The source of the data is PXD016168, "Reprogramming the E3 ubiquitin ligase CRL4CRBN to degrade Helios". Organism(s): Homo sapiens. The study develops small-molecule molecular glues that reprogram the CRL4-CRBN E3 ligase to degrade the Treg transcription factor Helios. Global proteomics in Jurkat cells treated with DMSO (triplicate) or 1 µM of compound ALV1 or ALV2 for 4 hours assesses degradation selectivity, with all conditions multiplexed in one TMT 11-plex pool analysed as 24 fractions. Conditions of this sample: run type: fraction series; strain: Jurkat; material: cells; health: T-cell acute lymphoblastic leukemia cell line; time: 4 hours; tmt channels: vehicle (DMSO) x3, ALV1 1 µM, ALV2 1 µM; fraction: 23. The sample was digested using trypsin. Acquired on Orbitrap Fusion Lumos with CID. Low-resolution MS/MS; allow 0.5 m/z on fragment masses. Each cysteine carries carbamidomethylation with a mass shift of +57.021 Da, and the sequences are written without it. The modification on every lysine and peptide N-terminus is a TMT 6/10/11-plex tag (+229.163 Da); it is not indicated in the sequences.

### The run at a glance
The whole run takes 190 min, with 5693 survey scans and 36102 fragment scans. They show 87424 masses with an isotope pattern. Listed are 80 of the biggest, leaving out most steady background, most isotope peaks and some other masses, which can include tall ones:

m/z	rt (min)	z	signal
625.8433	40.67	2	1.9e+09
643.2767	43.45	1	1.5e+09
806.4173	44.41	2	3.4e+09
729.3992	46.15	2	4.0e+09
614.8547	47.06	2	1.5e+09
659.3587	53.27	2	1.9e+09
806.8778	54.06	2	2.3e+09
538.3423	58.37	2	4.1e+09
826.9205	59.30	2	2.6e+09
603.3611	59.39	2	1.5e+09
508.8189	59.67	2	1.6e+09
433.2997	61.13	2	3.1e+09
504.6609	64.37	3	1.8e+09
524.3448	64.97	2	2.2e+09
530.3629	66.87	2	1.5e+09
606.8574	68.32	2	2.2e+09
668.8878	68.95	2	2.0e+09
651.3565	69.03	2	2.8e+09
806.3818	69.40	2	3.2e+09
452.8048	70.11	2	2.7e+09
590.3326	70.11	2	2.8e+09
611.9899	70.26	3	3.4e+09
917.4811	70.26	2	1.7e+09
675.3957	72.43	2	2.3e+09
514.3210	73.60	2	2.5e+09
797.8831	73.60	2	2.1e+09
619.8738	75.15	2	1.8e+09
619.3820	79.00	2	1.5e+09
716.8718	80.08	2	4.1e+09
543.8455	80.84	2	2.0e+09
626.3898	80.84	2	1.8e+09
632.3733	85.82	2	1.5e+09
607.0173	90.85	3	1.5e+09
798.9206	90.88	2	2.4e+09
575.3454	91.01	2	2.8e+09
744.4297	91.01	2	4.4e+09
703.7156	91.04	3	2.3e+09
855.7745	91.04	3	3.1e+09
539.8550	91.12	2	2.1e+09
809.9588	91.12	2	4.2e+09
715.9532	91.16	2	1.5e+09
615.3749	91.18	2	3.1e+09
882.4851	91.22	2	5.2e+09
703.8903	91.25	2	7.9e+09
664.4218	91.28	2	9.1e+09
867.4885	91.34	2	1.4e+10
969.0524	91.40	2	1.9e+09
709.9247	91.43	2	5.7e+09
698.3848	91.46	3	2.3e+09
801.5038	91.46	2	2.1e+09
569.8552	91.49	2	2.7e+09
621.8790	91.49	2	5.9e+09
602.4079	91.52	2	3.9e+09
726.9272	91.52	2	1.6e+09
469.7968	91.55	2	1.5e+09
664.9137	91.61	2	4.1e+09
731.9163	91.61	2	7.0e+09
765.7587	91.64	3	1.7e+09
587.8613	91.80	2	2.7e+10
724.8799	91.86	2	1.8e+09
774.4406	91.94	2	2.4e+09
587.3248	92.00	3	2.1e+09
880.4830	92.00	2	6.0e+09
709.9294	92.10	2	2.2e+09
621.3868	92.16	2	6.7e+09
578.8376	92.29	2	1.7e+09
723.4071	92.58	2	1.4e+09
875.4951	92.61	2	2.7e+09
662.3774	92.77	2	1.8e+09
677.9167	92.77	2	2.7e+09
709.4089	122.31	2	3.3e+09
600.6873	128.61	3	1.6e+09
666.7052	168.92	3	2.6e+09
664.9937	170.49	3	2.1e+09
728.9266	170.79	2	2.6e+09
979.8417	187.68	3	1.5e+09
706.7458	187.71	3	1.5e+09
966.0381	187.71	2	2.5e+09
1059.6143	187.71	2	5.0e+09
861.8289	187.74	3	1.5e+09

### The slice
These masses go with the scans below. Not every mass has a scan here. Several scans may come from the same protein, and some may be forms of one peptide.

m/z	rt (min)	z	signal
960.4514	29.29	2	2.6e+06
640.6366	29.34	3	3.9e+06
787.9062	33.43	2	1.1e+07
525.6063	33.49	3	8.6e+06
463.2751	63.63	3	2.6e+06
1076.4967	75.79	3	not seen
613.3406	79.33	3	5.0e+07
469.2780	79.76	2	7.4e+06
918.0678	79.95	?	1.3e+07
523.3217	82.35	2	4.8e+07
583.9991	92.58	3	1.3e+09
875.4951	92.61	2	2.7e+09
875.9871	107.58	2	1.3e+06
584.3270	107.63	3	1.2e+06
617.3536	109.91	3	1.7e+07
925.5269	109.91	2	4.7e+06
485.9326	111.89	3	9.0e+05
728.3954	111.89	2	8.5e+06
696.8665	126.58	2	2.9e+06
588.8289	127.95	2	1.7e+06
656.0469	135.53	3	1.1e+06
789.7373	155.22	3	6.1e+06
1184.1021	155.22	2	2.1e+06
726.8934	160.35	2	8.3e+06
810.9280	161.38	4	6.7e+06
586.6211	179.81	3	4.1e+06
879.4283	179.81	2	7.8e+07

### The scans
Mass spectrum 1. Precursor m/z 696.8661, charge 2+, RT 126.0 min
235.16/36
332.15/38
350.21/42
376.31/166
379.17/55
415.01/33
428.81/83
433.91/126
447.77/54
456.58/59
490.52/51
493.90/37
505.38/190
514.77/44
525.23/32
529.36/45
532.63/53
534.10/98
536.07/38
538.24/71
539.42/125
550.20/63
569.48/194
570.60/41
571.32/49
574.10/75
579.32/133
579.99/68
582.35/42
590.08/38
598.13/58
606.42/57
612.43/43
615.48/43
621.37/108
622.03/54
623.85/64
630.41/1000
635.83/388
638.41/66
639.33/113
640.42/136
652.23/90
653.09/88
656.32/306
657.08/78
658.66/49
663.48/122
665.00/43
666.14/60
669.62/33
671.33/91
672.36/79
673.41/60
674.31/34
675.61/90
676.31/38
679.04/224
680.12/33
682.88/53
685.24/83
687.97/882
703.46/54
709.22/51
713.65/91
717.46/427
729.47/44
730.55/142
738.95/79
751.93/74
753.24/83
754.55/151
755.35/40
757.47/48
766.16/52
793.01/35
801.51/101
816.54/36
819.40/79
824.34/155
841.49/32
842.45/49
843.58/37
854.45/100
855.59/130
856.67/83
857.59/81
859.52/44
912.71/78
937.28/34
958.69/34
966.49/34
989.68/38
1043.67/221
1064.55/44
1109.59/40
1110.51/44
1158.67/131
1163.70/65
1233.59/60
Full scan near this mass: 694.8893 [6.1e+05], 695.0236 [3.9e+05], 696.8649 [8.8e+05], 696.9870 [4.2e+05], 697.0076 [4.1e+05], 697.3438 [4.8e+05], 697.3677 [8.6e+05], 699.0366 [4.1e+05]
Suggested sequence: ILIANTGMDTD (99%)
Protein: T-complex protein 1 subunit beta (CCT2, P78371)
Interpreted peaks: 235.16 [y2], 332.15 [y3-H2O], 350.21 [y3], 538.24 [y5], 569.48 [b3], 570.60 [b3 isotope], 612.43 [a4], 639.33 [y6], 640.42 [b4], 687.97 [prec-H2O^2+], 753.24 [y7], 754.55 [b5], 824.34 [y8], 855.59 [b6], 856.67 [b6 isotope], 912.71 [b7], 1043.67 [b8], 1158.67 [b9]

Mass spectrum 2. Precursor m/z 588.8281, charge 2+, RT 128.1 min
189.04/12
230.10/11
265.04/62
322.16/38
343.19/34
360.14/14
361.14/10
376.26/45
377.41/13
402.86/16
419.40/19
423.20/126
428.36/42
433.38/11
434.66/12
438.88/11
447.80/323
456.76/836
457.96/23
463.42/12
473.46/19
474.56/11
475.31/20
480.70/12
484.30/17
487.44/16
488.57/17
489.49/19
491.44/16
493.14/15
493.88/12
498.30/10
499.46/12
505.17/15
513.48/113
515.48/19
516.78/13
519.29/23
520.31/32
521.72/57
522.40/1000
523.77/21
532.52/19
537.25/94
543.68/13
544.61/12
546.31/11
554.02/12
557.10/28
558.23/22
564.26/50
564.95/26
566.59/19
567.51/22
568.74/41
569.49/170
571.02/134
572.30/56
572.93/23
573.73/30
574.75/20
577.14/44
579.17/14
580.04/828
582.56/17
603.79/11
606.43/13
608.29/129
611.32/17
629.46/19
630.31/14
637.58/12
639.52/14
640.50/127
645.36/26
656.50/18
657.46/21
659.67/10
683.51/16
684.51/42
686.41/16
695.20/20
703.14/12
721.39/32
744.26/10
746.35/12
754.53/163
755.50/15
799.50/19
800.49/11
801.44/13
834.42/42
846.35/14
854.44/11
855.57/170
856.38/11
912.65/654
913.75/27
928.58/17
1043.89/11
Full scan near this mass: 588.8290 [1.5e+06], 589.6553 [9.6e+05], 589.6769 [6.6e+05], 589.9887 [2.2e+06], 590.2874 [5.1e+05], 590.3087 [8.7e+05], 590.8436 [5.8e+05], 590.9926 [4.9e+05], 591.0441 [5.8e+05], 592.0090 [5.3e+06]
Against scan 1, the neutral mass is about 216.08 Da lighter. The peaks in common include scan 1's b3, b4, b5, b6 and b7. Moved by the same mass: scan 1's y5 to 322.16 (y3 here), y6 to 423.20 (y4 here), y7 to 537.25 (y5 here), y8 to 608.29 (y6 here).
Suggested sequence: ILIANTGMD (99%)
Protein: T-complex protein 1 subunit beta (CCT2, P78371)
Interpreted peaks: 265.04 [y2], 322.16 [y3], 343.19 [b1], 423.20 [y4], 428.36 [a2], 519.29 [y5-H2O], 520.31 [y5-NH3], 537.25 [y5], 569.49 [b3], 580.04 [prec-H2O^2+], 608.29 [y6], 640.50 [b4], 721.39 [y7], 754.53 [b5], 755.50 [b5 isotope], 834.42 [y8], 855.57 [b6], 856.38 [b6 isotope], 912.65 [b7], 913.75 [b7 isotope]

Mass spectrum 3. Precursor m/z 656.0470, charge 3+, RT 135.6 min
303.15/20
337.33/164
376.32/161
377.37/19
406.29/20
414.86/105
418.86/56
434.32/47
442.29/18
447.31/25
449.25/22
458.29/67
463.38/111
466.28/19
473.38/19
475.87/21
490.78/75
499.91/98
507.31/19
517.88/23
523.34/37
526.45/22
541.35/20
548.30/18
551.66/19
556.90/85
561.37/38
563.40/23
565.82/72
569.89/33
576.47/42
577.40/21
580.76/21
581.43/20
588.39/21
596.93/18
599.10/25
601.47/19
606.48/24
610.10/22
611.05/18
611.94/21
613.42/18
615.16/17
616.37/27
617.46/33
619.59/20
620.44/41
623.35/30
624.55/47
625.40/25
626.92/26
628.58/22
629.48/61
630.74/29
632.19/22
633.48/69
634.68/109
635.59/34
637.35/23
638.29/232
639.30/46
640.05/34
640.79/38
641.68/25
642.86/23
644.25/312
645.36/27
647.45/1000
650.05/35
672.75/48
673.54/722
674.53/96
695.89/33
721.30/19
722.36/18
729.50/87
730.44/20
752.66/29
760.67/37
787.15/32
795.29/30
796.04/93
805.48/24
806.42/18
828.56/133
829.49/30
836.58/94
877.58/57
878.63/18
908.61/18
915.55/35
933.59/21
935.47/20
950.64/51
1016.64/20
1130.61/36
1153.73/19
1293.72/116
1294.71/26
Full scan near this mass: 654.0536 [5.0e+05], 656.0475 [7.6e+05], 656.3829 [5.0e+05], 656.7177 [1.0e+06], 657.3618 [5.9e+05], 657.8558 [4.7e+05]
Suggested sequence: N(deam)SIALVSTNYPLSK (95%)
Protein: Spindle and kinetochore-associated protein 3 (SKA3, Q8IX90)
Interpreted peaks: 337.33 [y4^2+], 376.32 [y1], 377.37 [y1 isotope], 414.86 [b6^2+], 458.29 [b7^2+], 463.38 [y2], 499.91 [b8-H2O^2+], 526.45 [y7^2+], 556.90 [b9-H2O^2+], 569.89 [y8^2+], 576.47 [y3], 577.40 [y3 isotope], 616.37 [b4], 638.29 [b10-H2O^2+], 647.45 [b10^2+], 673.54 [y4], 674.53 [y4 isotope], 695.89 [b11^2+], 729.50 [b5], 730.44 [b5 isotope], 796.04 [b13^2+], 828.56 [b6], 829.49 [b6 isotope], 836.58 [y5], 915.55 [b7], 933.59 [y6-NH3], 950.64 [y6], 1016.64 [b8], 1130.61 [b9], 1293.72 [b10], 1294.71 [b10 isotope]

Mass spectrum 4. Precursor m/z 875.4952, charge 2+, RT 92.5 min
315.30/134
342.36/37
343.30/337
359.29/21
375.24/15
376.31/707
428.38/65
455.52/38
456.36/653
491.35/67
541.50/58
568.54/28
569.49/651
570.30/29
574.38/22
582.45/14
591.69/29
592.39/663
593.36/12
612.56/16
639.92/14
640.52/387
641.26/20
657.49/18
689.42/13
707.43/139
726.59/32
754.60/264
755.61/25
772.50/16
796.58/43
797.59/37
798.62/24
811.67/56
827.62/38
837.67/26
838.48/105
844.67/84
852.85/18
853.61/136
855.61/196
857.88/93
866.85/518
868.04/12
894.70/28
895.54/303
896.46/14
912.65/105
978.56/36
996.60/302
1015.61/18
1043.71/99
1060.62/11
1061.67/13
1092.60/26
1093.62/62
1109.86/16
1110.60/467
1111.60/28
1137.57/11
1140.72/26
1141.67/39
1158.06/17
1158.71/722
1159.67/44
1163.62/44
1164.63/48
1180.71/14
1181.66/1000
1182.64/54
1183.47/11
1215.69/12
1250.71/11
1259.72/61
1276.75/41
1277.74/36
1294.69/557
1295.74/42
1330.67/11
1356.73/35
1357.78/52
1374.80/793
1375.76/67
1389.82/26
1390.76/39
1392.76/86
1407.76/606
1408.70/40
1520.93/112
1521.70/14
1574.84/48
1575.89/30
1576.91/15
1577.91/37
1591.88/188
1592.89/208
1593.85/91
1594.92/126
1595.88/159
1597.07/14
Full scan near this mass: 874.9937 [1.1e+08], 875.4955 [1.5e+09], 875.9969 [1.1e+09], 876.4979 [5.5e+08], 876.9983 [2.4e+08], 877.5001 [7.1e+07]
Compared with scan 1, this peptide measures about 357.26 Da heavier. Shared peaks include that scan's b3, b4, b5, b6, b7, b8 and b9. Moved by the same mass: scan 1's y2 to 592.39 (y3 here), y3 to 707.43 (y4 here), y5 to 895.54 (y6 here), y6 to 996.60 (y7 here), y7 to 1110.60 (y8 here).
Suggested sequence: ILIANTGMDTDK (99%)
Protein: T-complex protein 1 subunit beta (CCT2, P78371)
Interpreted peaks: 315.30 [a1], 343.30 [b1], 359.29 [y1-NH3], 376.31 [y1], 428.38 [a2], 456.36 [b2], 491.35 [y2], 541.50 [a3], 569.49 [b3], 570.30 [b3 isotope], 574.38 [y3-H2O], 592.39 [y3], 593.36 [y3 isotope], 640.52 [b4], 707.43 [y4], 726.59 [a5], 754.60 [b5], 755.61 [b5 isotope], 827.62 [a6], 837.67 [b6-H2O], 838.48 [y5], 855.61 [b6], 866.85 [prec-H2O^2+], 894.70 [b7-H2O], 895.54 [y6], 896.46 [y6 isotope], 912.65 [b7], 978.56 [y7-H2O], 996.60 [y7], 1043.71 [b8], 1092.60 [y8-H2O], 1093.62 [y8-NH3], 1110.60 [y8], 1111.60 [y8 isotope], 1140.72 [b9-H2O], 1141.67 [b9-NH3], 1158.71 [b9], 1159.67 [b9 isotope], 1163.62 [y9-H2O], 1164.63 [y9-NH3], 1181.66 [y9], 1182.64 [y9 isotope], 1259.72 [b10], 1276.75 [y10-H2O], 1294.69 [y10], 1295.74 [y10 isotope], 1356.73 [b11-H2O], 1357.78 [b11-NH3], 1374.80 [b11], 1375.76 [b11 isotope], 1389.82 [y11-H2O], 1390.76 [y11-NH3], 1407.76 [y11], 1408.70 [y11 isotope]

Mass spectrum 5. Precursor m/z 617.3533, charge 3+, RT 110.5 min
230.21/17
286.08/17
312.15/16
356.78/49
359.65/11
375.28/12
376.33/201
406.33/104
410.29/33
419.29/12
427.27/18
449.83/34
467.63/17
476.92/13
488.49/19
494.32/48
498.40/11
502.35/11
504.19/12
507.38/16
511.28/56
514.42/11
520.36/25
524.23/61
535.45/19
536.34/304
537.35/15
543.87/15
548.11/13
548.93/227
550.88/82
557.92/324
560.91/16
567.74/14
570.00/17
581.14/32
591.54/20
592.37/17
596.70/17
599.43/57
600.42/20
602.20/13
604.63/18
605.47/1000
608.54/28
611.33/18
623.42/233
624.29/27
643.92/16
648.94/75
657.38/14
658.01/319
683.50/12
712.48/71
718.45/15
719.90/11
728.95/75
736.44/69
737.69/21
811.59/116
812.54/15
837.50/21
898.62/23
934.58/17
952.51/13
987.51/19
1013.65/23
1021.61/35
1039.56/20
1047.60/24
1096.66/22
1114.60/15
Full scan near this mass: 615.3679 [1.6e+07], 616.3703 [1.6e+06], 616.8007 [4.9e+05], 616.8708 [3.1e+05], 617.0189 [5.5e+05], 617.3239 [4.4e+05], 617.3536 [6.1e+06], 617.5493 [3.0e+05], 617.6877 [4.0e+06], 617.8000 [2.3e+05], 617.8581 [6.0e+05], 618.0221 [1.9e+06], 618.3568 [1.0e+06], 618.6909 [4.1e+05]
Suggested sequence: AANILVSDTLSCK (99%)
Protein: Tyrosine-protein kinase Lck (LCK, P06239)
Interpreted peaks: 376.33 [y1], 406.33 [b6^2+], 449.83 [b7^2+], 511.28 [y7-H2O^2+], 520.36 [y7^2+], 536.34 [y2], 537.35 [y2 isotope], 548.93 [b9-H2O^2+], 557.92 [b9^2+], 599.43 [b4], 600.42 [b4 isotope], 605.47 [b10-H2O^2+], 623.42 [y3], 624.29 [y3 isotope], 648.94 [b11-H2O^2+], 658.01 [b11^2+], 712.48 [b5], 728.95 [b12-H2O^2+], 736.44 [y4], 811.59 [b6], 812.54 [b6 isotope], 837.50 [y5], 898.62 [b7], 1013.65 [b8], 1021.61 [y7-H2O], 1096.66 [b9-H2O]

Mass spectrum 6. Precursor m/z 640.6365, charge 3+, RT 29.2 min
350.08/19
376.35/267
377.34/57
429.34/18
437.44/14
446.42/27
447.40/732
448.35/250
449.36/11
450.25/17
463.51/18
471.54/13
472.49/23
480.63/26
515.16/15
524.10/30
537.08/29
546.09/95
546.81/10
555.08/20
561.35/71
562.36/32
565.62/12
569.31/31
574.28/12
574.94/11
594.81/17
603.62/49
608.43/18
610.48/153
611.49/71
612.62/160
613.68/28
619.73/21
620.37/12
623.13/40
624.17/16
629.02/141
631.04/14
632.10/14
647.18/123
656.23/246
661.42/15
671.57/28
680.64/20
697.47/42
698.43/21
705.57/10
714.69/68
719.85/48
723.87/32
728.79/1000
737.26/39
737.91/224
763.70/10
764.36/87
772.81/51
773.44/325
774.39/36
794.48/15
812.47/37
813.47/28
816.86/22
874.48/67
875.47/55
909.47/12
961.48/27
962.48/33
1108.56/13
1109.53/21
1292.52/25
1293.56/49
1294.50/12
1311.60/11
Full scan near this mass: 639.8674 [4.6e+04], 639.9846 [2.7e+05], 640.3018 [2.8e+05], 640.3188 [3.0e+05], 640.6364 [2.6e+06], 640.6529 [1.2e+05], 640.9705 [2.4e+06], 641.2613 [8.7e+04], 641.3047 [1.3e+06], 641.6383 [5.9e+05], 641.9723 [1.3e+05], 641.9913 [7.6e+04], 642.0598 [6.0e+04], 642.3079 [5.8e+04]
Suggested sequence: SEDPDTSM(ox)DSYAK (99%)
Protein: Carnitine O-palmitoyltransferase 1, liver isoform (CPT1A, P50416)
Interpreted peaks: 376.35 [y1], 377.34 [y1 isotope], 446.42 [b2], 447.40 [y2], 448.35 [y2 isotope], 546.09 [b8-H2O^2+], 561.35 [b3], 562.36 [b3 isotope], 610.48 [y3], 611.49 [y3 isotope], 612.62 [b9^2+], 656.23 [b10^2+], 697.47 [y4], 698.43 [y4 isotope], 728.79 [b11-H2O^2+ or y11-H2O^2+], 772.81 [b12^2+], 773.44 [b5], 774.39 [b5 isotope], 812.47 [y5], 874.48 [b6], 961.48 [b7], 1108.56 [b8]

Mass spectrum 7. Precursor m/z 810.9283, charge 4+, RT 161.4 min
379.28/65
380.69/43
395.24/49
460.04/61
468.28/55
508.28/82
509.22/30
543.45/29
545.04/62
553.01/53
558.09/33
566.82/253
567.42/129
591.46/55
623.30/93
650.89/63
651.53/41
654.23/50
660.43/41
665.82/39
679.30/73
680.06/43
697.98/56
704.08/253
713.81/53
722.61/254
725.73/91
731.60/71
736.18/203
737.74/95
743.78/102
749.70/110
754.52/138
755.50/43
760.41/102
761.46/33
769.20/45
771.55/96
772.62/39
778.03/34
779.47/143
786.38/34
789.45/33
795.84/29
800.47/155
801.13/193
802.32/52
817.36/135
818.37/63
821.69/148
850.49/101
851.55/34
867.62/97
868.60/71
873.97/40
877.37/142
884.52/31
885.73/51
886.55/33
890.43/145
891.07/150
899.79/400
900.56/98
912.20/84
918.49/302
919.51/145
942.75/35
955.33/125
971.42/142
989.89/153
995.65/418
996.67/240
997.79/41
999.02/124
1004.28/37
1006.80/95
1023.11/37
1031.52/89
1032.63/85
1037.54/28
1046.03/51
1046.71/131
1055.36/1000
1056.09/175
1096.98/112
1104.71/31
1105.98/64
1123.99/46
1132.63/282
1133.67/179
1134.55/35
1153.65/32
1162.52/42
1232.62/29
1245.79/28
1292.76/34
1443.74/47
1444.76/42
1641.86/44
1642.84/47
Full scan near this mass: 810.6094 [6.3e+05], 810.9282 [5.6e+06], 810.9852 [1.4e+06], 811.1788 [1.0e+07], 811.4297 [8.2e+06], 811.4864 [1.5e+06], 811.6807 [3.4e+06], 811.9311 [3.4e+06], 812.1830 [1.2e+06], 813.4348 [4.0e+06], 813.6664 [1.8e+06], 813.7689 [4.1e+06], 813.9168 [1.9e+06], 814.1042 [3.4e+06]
Suggested sequence: VYVYLQHPAGIEPTPTLTLTGHDEFGR (99%)
Protein: Integrin alpha-5 (ITGA5, P08648)
Interpreted peaks: 379.28 [y3], 380.69 [y6^2+], 508.28 [y4], 509.22 [y4 isotope], 566.82 [y10^2+ or b7^2+], 591.46 [b3], 623.30 [y5], 650.89 [b9^2+], 704.08 [y20^3+], 722.61 [y13^2+], 736.18 [b11^2+], 749.70 [y21^3+], 754.52 [b4], 755.50 [b4 isotope], 760.41 [y6], 761.46 [y6 isotope], 800.47 [b12^2+ or y7-NH3], 817.36 [y7], 818.37 [y7 isotope], 821.69 [y15^2+], 867.62 [b5], 899.79 [b14^2+], 912.20 [b23^3+], 918.49 [y8], 919.51 [y8 isotope], 942.75 [y17^2+], 995.65 [b6], 996.67 [b6 isotope], 999.02 [b16^2+], 1006.80 [y19^2+], 1031.52 [y9], 1055.36 [b17^2+ or y20^2+], 1104.71 [a7], 1132.63 [y10], 1133.67 [y10 isotope], 1245.79 [y11], 1443.74 [y13], 1444.76 [y13 isotope], 1641.86 [y15], 1642.84 [y15 isotope]

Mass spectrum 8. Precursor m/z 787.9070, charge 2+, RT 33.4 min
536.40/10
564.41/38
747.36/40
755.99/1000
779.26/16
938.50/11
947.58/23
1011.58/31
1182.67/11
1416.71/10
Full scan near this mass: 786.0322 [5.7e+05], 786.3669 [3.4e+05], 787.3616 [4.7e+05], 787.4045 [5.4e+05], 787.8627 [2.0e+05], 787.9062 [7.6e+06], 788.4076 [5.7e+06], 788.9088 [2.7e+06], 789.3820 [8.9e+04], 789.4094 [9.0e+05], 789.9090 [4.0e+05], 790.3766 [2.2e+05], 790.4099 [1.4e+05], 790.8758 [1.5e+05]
Suggested sequence: YGNPNYGGM(ox)K (90%)
Protein: Nuclear cap-binding protein subunit 3 (NCBP3, Q53F19)
Interpreted peaks: 536.40 [a3], 564.41 [b3], 747.36 [a5], 938.50 [b6], 1011.58 [y7]

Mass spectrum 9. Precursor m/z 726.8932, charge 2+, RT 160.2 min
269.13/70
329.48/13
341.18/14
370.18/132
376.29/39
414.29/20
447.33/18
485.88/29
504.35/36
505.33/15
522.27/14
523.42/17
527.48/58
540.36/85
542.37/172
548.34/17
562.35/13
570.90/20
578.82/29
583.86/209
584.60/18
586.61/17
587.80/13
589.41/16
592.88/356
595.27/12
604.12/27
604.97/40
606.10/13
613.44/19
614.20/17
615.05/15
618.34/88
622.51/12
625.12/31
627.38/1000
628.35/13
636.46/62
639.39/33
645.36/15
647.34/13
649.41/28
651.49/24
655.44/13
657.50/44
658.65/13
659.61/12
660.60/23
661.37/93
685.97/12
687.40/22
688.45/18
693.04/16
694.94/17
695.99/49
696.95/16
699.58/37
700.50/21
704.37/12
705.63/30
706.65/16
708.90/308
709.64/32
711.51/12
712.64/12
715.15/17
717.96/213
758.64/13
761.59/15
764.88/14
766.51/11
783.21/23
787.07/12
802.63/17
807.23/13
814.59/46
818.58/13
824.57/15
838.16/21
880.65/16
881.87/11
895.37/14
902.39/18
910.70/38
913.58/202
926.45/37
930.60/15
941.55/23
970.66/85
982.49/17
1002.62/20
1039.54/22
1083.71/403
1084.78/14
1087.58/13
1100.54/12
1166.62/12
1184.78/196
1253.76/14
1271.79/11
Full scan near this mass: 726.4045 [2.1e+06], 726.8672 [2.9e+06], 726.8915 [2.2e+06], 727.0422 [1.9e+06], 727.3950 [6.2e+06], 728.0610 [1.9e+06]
Suggested sequence: ALIGDDVGLTSY (99%)
Protein: Nuclear cap-binding protein subunit 3 (NCBP3, Q53F19)
Interpreted peaks: 269.13 [y2], 370.18 [y3], 414.29 [b2], 527.48 [b3], 540.36 [y5], 639.39 [y6], 699.58 [b5], 700.50 [b5 isotope], 717.96 [prec-H2O^2+], 814.59 [b6], 913.58 [b7], 926.45 [y9], 970.66 [b8], 1039.54 [y10], 1083.71 [b9], 1084.78 [b9 isotope], 1184.78 [b10]

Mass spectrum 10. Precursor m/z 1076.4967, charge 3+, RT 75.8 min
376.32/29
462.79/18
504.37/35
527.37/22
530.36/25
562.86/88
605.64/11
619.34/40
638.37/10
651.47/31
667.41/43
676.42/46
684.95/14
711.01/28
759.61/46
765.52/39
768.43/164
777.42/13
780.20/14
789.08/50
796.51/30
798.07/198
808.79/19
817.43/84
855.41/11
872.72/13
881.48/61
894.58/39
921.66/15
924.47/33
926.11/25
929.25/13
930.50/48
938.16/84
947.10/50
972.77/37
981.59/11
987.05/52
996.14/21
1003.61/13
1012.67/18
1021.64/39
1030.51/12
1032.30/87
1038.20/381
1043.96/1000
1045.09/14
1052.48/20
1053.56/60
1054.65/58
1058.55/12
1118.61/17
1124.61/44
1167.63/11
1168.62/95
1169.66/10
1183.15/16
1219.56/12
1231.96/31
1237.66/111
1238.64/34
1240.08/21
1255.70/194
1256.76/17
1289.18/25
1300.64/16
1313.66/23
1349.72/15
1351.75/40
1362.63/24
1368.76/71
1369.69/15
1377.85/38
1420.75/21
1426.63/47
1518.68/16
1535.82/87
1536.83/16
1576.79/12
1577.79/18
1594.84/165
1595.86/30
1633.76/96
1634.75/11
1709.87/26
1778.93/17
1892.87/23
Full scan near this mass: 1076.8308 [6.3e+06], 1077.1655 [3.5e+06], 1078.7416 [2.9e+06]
Suggested sequence: NSVHEQEAINS(ph)DPELSNCENFQK (99%)
Protein: Spindle and kinetochore-associated protein 3 (SKA3, Q8IX90)
Interpreted peaks: 376.32 [y1], 504.37 [y2], 527.37 [b7^2+], 530.36 [b3], 562.86 [b8^2+], 651.47 [y3], 667.41 [b4], 676.42 [b10^2+], 711.01 [b11-H3PO4^2+], 765.52 [y4], 768.43 [b12-H3PO4^2+ or a5], 789.08 [y11-H2O^2+], 796.51 [b5], 798.07 [y11^2+], 881.48 [b14-H3PO4^2+], 894.58 [y5], 924.47 [b6], 938.16 [b15-H3PO4^2+], 947.10 [y14-H3PO4^2+], 996.14 [y14^2+], 1021.64 [b16-H2O^2+], 1038.20 [b17-H3PO4^2+], 1043.96 [prec-H3PO4^3+], 1053.56 [b7], 1124.61 [b8], 1168.62 [y7], 1169.66 [y7 isotope], 1237.66 [b9], 1240.08 [b20-H3PO4^2+], 1255.70 [y8], 1256.76 [y8 isotope], 1289.18 [b20^2+], 1313.66 [b21-H3PO4^2+], 1362.63 [b21^2+], 1368.76 [y9], 1369.69 [y9 isotope], 1377.85 [b22-H3PO4^2+], 1420.75 [b11-H3PO4], 1426.63 [b22^2+], 1535.82 [b12-H3PO4], 1536.83 [b12-H3PO4 isotope], 1594.84 [y11], 1595.86 [y11 isotope], 1633.76 [b12], 1634.75 [b12 isotope], 1709.87 [y12], 1778.93 [y13-H3PO4], 1892.87 [y14-H3PO4]

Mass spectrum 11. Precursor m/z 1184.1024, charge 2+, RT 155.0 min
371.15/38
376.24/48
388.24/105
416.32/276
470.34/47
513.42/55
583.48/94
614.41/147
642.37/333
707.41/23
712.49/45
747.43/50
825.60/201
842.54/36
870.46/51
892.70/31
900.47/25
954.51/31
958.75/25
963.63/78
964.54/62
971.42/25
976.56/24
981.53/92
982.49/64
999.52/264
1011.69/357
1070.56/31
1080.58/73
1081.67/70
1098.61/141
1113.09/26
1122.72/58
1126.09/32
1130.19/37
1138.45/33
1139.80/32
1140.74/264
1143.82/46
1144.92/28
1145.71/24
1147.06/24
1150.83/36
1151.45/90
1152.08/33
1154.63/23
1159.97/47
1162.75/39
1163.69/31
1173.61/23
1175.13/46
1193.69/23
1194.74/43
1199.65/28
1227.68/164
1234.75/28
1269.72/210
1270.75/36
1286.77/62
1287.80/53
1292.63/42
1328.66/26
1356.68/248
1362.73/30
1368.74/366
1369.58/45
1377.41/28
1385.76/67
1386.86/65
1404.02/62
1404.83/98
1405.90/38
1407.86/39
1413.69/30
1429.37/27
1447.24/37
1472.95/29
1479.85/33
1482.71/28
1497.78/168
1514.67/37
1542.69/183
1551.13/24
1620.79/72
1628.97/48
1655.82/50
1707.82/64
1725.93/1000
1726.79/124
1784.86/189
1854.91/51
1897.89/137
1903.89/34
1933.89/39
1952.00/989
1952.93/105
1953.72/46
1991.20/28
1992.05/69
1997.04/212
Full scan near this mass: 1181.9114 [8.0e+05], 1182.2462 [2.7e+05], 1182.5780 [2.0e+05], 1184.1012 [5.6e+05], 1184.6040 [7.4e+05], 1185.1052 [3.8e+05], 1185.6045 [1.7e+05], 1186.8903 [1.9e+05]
Suggested sequence: GEPEPMEVEEGELEIVPVR (99%)
Protein: Nuclear cap-binding protein subunit 3 (NCBP3, Q53F19)
Interpreted peaks: 371.15 [y3], 388.24 [a2], 416.32 [b2], 470.34 [y4], 513.42 [b3], 583.48 [y5], 614.41 [a4], 642.37 [b4], 712.49 [y6], 825.60 [y7], 842.54 [a6], 870.46 [b6], 954.51 [y8], 976.56 [y17^2+], 981.53 [b7-H2O], 999.52 [b7], 1011.69 [y9], 1070.56 [a8], 1080.58 [b8-H2O], 1098.61 [b8], 1122.72 [y10-H2O], 1140.74 [y10], 1175.13 [prec-H2O^2+], 1199.65 [a9], 1227.68 [b9], 1269.72 [y11], 1270.75 [y11 isotope], 1328.66 [a10], 1356.68 [b10], 1368.74 [y12], 1369.58 [y12 isotope], 1413.69 [b11], 1479.85 [y13-H2O], 1497.78 [y13], 1542.69 [b12], 1628.97 [y14], 1655.82 [b13], 1707.82 [y15-H2O], 1725.93 [y15], 1726.79 [y15 isotope], 1784.86 [b14], 1854.91 [y16], 1897.89 [b15], 1952.00 [y17], 1952.93 [y17 isotope], 1997.04 [b16]

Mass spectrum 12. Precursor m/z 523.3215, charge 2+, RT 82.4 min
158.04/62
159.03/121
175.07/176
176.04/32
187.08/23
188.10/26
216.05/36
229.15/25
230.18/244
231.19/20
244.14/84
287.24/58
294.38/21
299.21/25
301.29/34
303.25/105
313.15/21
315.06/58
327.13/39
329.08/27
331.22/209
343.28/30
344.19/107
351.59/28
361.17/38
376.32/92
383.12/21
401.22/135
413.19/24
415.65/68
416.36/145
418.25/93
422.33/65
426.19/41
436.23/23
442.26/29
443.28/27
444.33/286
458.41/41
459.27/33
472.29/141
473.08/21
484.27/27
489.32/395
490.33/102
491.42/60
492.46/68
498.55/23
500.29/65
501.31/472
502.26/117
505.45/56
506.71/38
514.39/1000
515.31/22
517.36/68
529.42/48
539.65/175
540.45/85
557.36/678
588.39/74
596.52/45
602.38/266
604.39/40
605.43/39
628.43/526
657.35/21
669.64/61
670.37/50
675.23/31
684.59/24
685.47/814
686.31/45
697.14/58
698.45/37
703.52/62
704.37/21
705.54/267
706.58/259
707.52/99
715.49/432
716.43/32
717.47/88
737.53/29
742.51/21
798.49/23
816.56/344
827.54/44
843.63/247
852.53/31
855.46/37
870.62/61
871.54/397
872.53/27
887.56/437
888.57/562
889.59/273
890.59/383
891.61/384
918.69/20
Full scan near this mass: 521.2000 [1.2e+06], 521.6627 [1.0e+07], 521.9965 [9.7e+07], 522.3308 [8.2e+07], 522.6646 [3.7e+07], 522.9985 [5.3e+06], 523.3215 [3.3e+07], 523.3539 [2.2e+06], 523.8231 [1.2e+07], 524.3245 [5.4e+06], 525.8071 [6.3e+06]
Suggested sequence: TIIAGWR (99%)
Protein: T-complex protein 1 subunit beta (CCT2, P78371)
Interpreted peaks: 159.03 [W immonium], 175.07 [y1], 303.25 [a1], 331.22 [b1], 344.19 [y2-NH3], 361.17 [y2], 401.22 [y3-NH3], 416.36 [a2], 418.25 [y3], 444.33 [b2], 472.29 [y4-NH3], 489.32 [y4], 490.33 [y4 isotope], 514.39 [prec-H2O^2+], 529.42 [a3], 557.36 [b3], 602.38 [y5], 628.43 [b4], 685.47 [b5], 686.31 [b5 isotope], 698.45 [y6-NH3], 715.49 [y6], 716.43 [y6 isotope], 871.54 [b6], 872.53 [b6 isotope]

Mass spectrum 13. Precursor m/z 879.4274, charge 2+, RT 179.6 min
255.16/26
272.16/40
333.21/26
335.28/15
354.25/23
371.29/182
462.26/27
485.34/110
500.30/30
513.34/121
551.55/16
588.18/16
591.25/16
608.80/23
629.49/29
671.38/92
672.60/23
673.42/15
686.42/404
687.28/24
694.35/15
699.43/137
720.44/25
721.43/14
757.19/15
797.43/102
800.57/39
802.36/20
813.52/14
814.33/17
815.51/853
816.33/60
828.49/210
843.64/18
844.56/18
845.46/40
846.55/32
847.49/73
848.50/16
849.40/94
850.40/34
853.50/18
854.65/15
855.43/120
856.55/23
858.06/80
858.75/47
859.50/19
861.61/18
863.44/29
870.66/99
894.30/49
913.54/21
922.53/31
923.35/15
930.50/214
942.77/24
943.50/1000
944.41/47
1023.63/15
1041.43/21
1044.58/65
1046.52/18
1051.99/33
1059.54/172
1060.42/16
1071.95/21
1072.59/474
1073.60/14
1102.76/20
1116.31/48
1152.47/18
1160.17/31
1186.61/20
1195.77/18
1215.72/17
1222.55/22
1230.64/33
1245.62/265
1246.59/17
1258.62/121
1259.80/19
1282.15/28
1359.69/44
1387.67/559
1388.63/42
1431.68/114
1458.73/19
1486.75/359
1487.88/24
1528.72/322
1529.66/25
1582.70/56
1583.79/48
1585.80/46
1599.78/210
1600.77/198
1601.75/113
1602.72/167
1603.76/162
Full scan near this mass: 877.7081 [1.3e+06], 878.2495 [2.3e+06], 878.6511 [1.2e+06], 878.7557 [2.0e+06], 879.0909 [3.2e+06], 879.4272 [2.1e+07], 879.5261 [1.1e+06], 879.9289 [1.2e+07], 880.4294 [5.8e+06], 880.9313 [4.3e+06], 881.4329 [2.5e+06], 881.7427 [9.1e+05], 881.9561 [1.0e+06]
Suggested sequence: PWWEDEWEVPR (99%)
Protein: Tyrosine-protein kinase Lck (LCK, P06239)
Interpreted peaks: 255.16 [y2-NH3], 272.16 [y2], 354.25 [y3-NH3], 371.29 [y3], 485.34 [a2], 500.30 [y4], 513.34 [b2], 671.38 [a3], 686.42 [y5], 687.28 [y5 isotope], 699.43 [b3], 797.43 [y6-H2O], 800.57 [a4], 815.51 [y6], 816.33 [y6 isotope], 828.49 [b4], 870.66 [prec-H2O^2+], 913.54 [y7-NH3], 930.50 [y7], 943.50 [b5], 944.41 [b5 isotope], 1041.43 [y8-H2O], 1044.58 [a6], 1059.54 [y8], 1060.42 [y8 isotope], 1072.59 [b6], 1073.60 [b6 isotope], 1230.64 [a7], 1245.62 [y9], 1246.59 [y9 isotope], 1258.62 [b7], 1259.80 [b7 isotope], 1359.69 [a8], 1387.67 [b8], 1388.63 [b8 isotope], 1431.68 [y10], 1486.75 [b9], 1487.88 [b9 isotope], 1583.79 [b10]

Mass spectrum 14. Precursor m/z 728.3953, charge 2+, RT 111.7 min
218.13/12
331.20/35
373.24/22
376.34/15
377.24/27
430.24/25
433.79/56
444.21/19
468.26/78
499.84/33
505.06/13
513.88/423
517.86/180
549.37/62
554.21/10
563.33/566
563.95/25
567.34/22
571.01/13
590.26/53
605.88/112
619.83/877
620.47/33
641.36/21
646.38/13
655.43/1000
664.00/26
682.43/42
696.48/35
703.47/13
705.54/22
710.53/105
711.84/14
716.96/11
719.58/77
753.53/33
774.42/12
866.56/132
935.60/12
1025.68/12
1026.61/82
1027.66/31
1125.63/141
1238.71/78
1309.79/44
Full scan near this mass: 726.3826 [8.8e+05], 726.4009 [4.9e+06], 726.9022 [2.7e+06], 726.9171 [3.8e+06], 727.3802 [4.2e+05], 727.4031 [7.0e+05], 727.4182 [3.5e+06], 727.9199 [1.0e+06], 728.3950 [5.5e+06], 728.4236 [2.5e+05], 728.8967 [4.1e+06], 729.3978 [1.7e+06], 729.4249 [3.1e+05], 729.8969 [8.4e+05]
Suggested sequence: SLHDALCVLAQ (99%)
Protein: T-complex protein 1 subunit beta (CCT2, P78371)
Interpreted peaks: 218.13 [y2], 331.20 [y3], 377.24 [b5^2+], 433.79 [b6^2+], 513.88 [y9^2+ or b7^2+], 549.37 [b3-H2O], 563.33 [b8^2+], 567.34 [b3], 590.26 [y5], 619.83 [b9^2+], 655.43 [b10^2+], 682.43 [b4], 719.58 [prec-H2O^2+], 753.53 [b5], 866.56 [b6], 1026.61 [y9 or b7], 1125.63 [b8], 1238.71 [b9], 1309.79 [b10]

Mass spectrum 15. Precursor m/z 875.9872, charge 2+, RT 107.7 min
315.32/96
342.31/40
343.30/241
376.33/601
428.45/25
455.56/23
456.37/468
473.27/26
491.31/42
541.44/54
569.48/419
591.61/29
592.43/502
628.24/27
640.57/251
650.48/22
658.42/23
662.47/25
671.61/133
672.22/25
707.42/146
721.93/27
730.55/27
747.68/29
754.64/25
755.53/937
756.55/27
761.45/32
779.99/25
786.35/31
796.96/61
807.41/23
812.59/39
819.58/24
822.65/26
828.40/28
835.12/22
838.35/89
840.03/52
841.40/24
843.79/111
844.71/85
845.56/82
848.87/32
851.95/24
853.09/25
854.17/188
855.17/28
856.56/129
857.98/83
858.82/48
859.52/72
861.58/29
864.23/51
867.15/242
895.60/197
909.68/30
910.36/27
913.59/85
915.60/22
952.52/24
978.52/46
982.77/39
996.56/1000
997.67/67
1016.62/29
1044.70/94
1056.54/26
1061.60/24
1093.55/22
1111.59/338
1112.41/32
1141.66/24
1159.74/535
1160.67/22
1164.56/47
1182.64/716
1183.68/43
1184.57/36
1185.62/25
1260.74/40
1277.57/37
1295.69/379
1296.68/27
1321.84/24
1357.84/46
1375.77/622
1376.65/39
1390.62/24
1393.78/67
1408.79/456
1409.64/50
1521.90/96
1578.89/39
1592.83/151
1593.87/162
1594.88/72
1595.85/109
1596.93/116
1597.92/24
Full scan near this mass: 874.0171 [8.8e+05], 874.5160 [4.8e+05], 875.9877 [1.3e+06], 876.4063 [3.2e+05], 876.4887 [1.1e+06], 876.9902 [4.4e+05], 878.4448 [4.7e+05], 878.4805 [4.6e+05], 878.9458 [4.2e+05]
Relative to scan 4, this peptide measures about 0.98 Da heavier. Recurring here: that scan's b3, b4, y1, y2, y3, y4, y5 and y7.
Suggested sequence: ILIAN(deam)TGMDTDK (99%)
Protein: T-complex protein 1 subunit beta (CCT2, P78371)
Interpreted peaks: 315.32 [a1], 343.30 [b1], 376.33 [y1], 428.45 [a2], 456.37 [b2], 473.27 [y2-H2O], 491.31 [y2], 541.44 [a3], 569.48 [b3], 592.43 [y3], 640.57 [b4], 707.42 [y4], 755.53 [b5], 756.55 [b5 isotope], 838.35 [y5], 856.56 [b6], 867.15 [prec-H2O^2+], 895.60 [y6 or b7-H2O], 913.59 [b7], 978.52 [y7-H2O], 996.56 [y7], 997.67 [y7 isotope], 1016.62 [a8], 1044.70 [b8], 1093.55 [y8-H2O], 1111.59 [y8], 1112.41 [y8 isotope], 1141.66 [b9-H2O], 1159.74 [b9], 1160.67 [b9 isotope], 1164.56 [y9-H2O], 1182.64 [y9], 1183.68 [y9 isotope], 1260.74 [b10], 1295.69 [y10], 1296.68 [y10 isotope], 1357.84 [b11-H2O], 1375.77 [b11], 1376.65 [b11 isotope], 1408.79 [y11], 1409.64 [y11 isotope]

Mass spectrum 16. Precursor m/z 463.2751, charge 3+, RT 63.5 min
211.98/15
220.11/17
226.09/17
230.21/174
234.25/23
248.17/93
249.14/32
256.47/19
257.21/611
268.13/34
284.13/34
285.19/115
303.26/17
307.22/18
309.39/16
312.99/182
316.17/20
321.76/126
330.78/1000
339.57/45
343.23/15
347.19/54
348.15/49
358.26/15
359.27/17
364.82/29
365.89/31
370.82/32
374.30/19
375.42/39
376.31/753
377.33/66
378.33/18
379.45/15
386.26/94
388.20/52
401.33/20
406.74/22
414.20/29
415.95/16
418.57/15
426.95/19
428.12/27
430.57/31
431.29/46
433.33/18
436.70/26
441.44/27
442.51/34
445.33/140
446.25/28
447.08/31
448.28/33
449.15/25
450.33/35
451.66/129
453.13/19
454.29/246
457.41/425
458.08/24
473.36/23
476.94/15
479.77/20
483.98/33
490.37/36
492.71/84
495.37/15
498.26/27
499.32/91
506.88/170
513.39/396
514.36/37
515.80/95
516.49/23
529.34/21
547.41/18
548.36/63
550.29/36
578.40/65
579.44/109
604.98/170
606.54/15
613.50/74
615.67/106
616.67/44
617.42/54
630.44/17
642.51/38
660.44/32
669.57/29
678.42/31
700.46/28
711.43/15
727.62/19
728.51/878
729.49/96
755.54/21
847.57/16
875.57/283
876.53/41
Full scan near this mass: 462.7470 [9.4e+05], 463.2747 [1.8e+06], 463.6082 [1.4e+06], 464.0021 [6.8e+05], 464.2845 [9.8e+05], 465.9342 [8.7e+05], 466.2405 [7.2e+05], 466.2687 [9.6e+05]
Suggested sequence: GVLNDFHK (99%)
Protein: Protein Jumonji (JARID2, Q92833)
Interpreted peaks: 257.21 [y2^2+], 330.78 [y3^2+], 376.31 [y1], 377.33 [y1 isotope], 386.26 [b2], 445.33 [y5^2+], 457.41 [prec-H2O^3+], 499.32 [b3], 506.88 [b7^2+], 513.39 [y2], 514.36 [y2 isotope], 613.50 [b4], 660.44 [y3], 728.51 [b5], 729.49 [b5 isotope], 875.57 [b6], 876.53 [b6 isotope]

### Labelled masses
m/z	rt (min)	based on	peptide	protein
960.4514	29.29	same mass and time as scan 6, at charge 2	SEDPDTSM(ox)DSYAK	CPT1A
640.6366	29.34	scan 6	SEDPDTSM(ox)DSYAK	CPT1A
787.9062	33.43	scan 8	YGNPNYGGM(ox)K	NCBP3
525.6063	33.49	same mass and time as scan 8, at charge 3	YGNPNYGGM(ox)K	NCBP3
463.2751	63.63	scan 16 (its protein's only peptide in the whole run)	GVLNDFHK	JARID2 (rests on one peptide)
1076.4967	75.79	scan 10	NSVHEQEAINS(ph)DPELSNCENFQK	SKA3
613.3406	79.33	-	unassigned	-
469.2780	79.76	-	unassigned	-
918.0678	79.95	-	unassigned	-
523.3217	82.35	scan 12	TIIAGWR	CCT2
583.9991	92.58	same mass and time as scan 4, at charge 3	ILIANTGMDTDK	CCT2
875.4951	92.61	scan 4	ILIANTGMDTDK	CCT2
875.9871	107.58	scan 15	ILIAN(deam)TGMDTDK	CCT2
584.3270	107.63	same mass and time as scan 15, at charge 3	ILIAN(deam)TGMDTDK	CCT2
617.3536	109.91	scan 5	AANILVSDTLSCK	LCK
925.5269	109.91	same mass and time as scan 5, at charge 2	AANILVSDTLSCK	LCK
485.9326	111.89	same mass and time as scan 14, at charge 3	SLHDALCVLAQ	CCT2
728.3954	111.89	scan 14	SLHDALCVLAQ	CCT2
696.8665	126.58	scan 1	ILIANTGMDTD	CCT2
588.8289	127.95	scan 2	ILIANTGMD	CCT2
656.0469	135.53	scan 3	N(deam)SIALVSTNYPLSK	SKA3
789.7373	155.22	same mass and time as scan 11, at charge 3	GEPEPMEVEEGELEIVPVR	NCBP3
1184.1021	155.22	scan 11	GEPEPMEVEEGELEIVPVR	NCBP3
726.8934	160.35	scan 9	ALIGDDVGLTSY	NCBP3
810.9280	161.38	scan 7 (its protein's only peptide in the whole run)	VYVYLQHPAGIEPTPTLTLTGHDEFGR	ITGA5 (rests on one peptide)
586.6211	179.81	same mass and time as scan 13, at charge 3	PWWEDEWEVPR	LCK
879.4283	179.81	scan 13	PWWEDEWEVPR	LCK

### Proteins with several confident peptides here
- Scans 1, 2, 4, 12, 14 and 15: 5 peptides of T-complex protein 1 subunit beta (CCT2, P78371). These scans cover residues 125-131, 237-248 and 389-399 of its 535 residues.
- Scans 3 and 10: 2 peptides of Spindle and kinetochore-associated protein 3 (SKA3, Q8IX90). These scans cover residues 109-131 and 301-314 of its 412 residues.
- Scans 5 and 13: 2 peptides of Tyrosine-protein kinase Lck (LCK, P06239). These scans cover residues 232-242 and 367-379 of its 509 residues.
- Scans 8, 9 and 11: 3 peptides of Nuclear cap-binding protein subunit 3 (NCBP3, Q53F19). These scans cover residues 35-53, 283-292 and 317-328 of its 620 residues.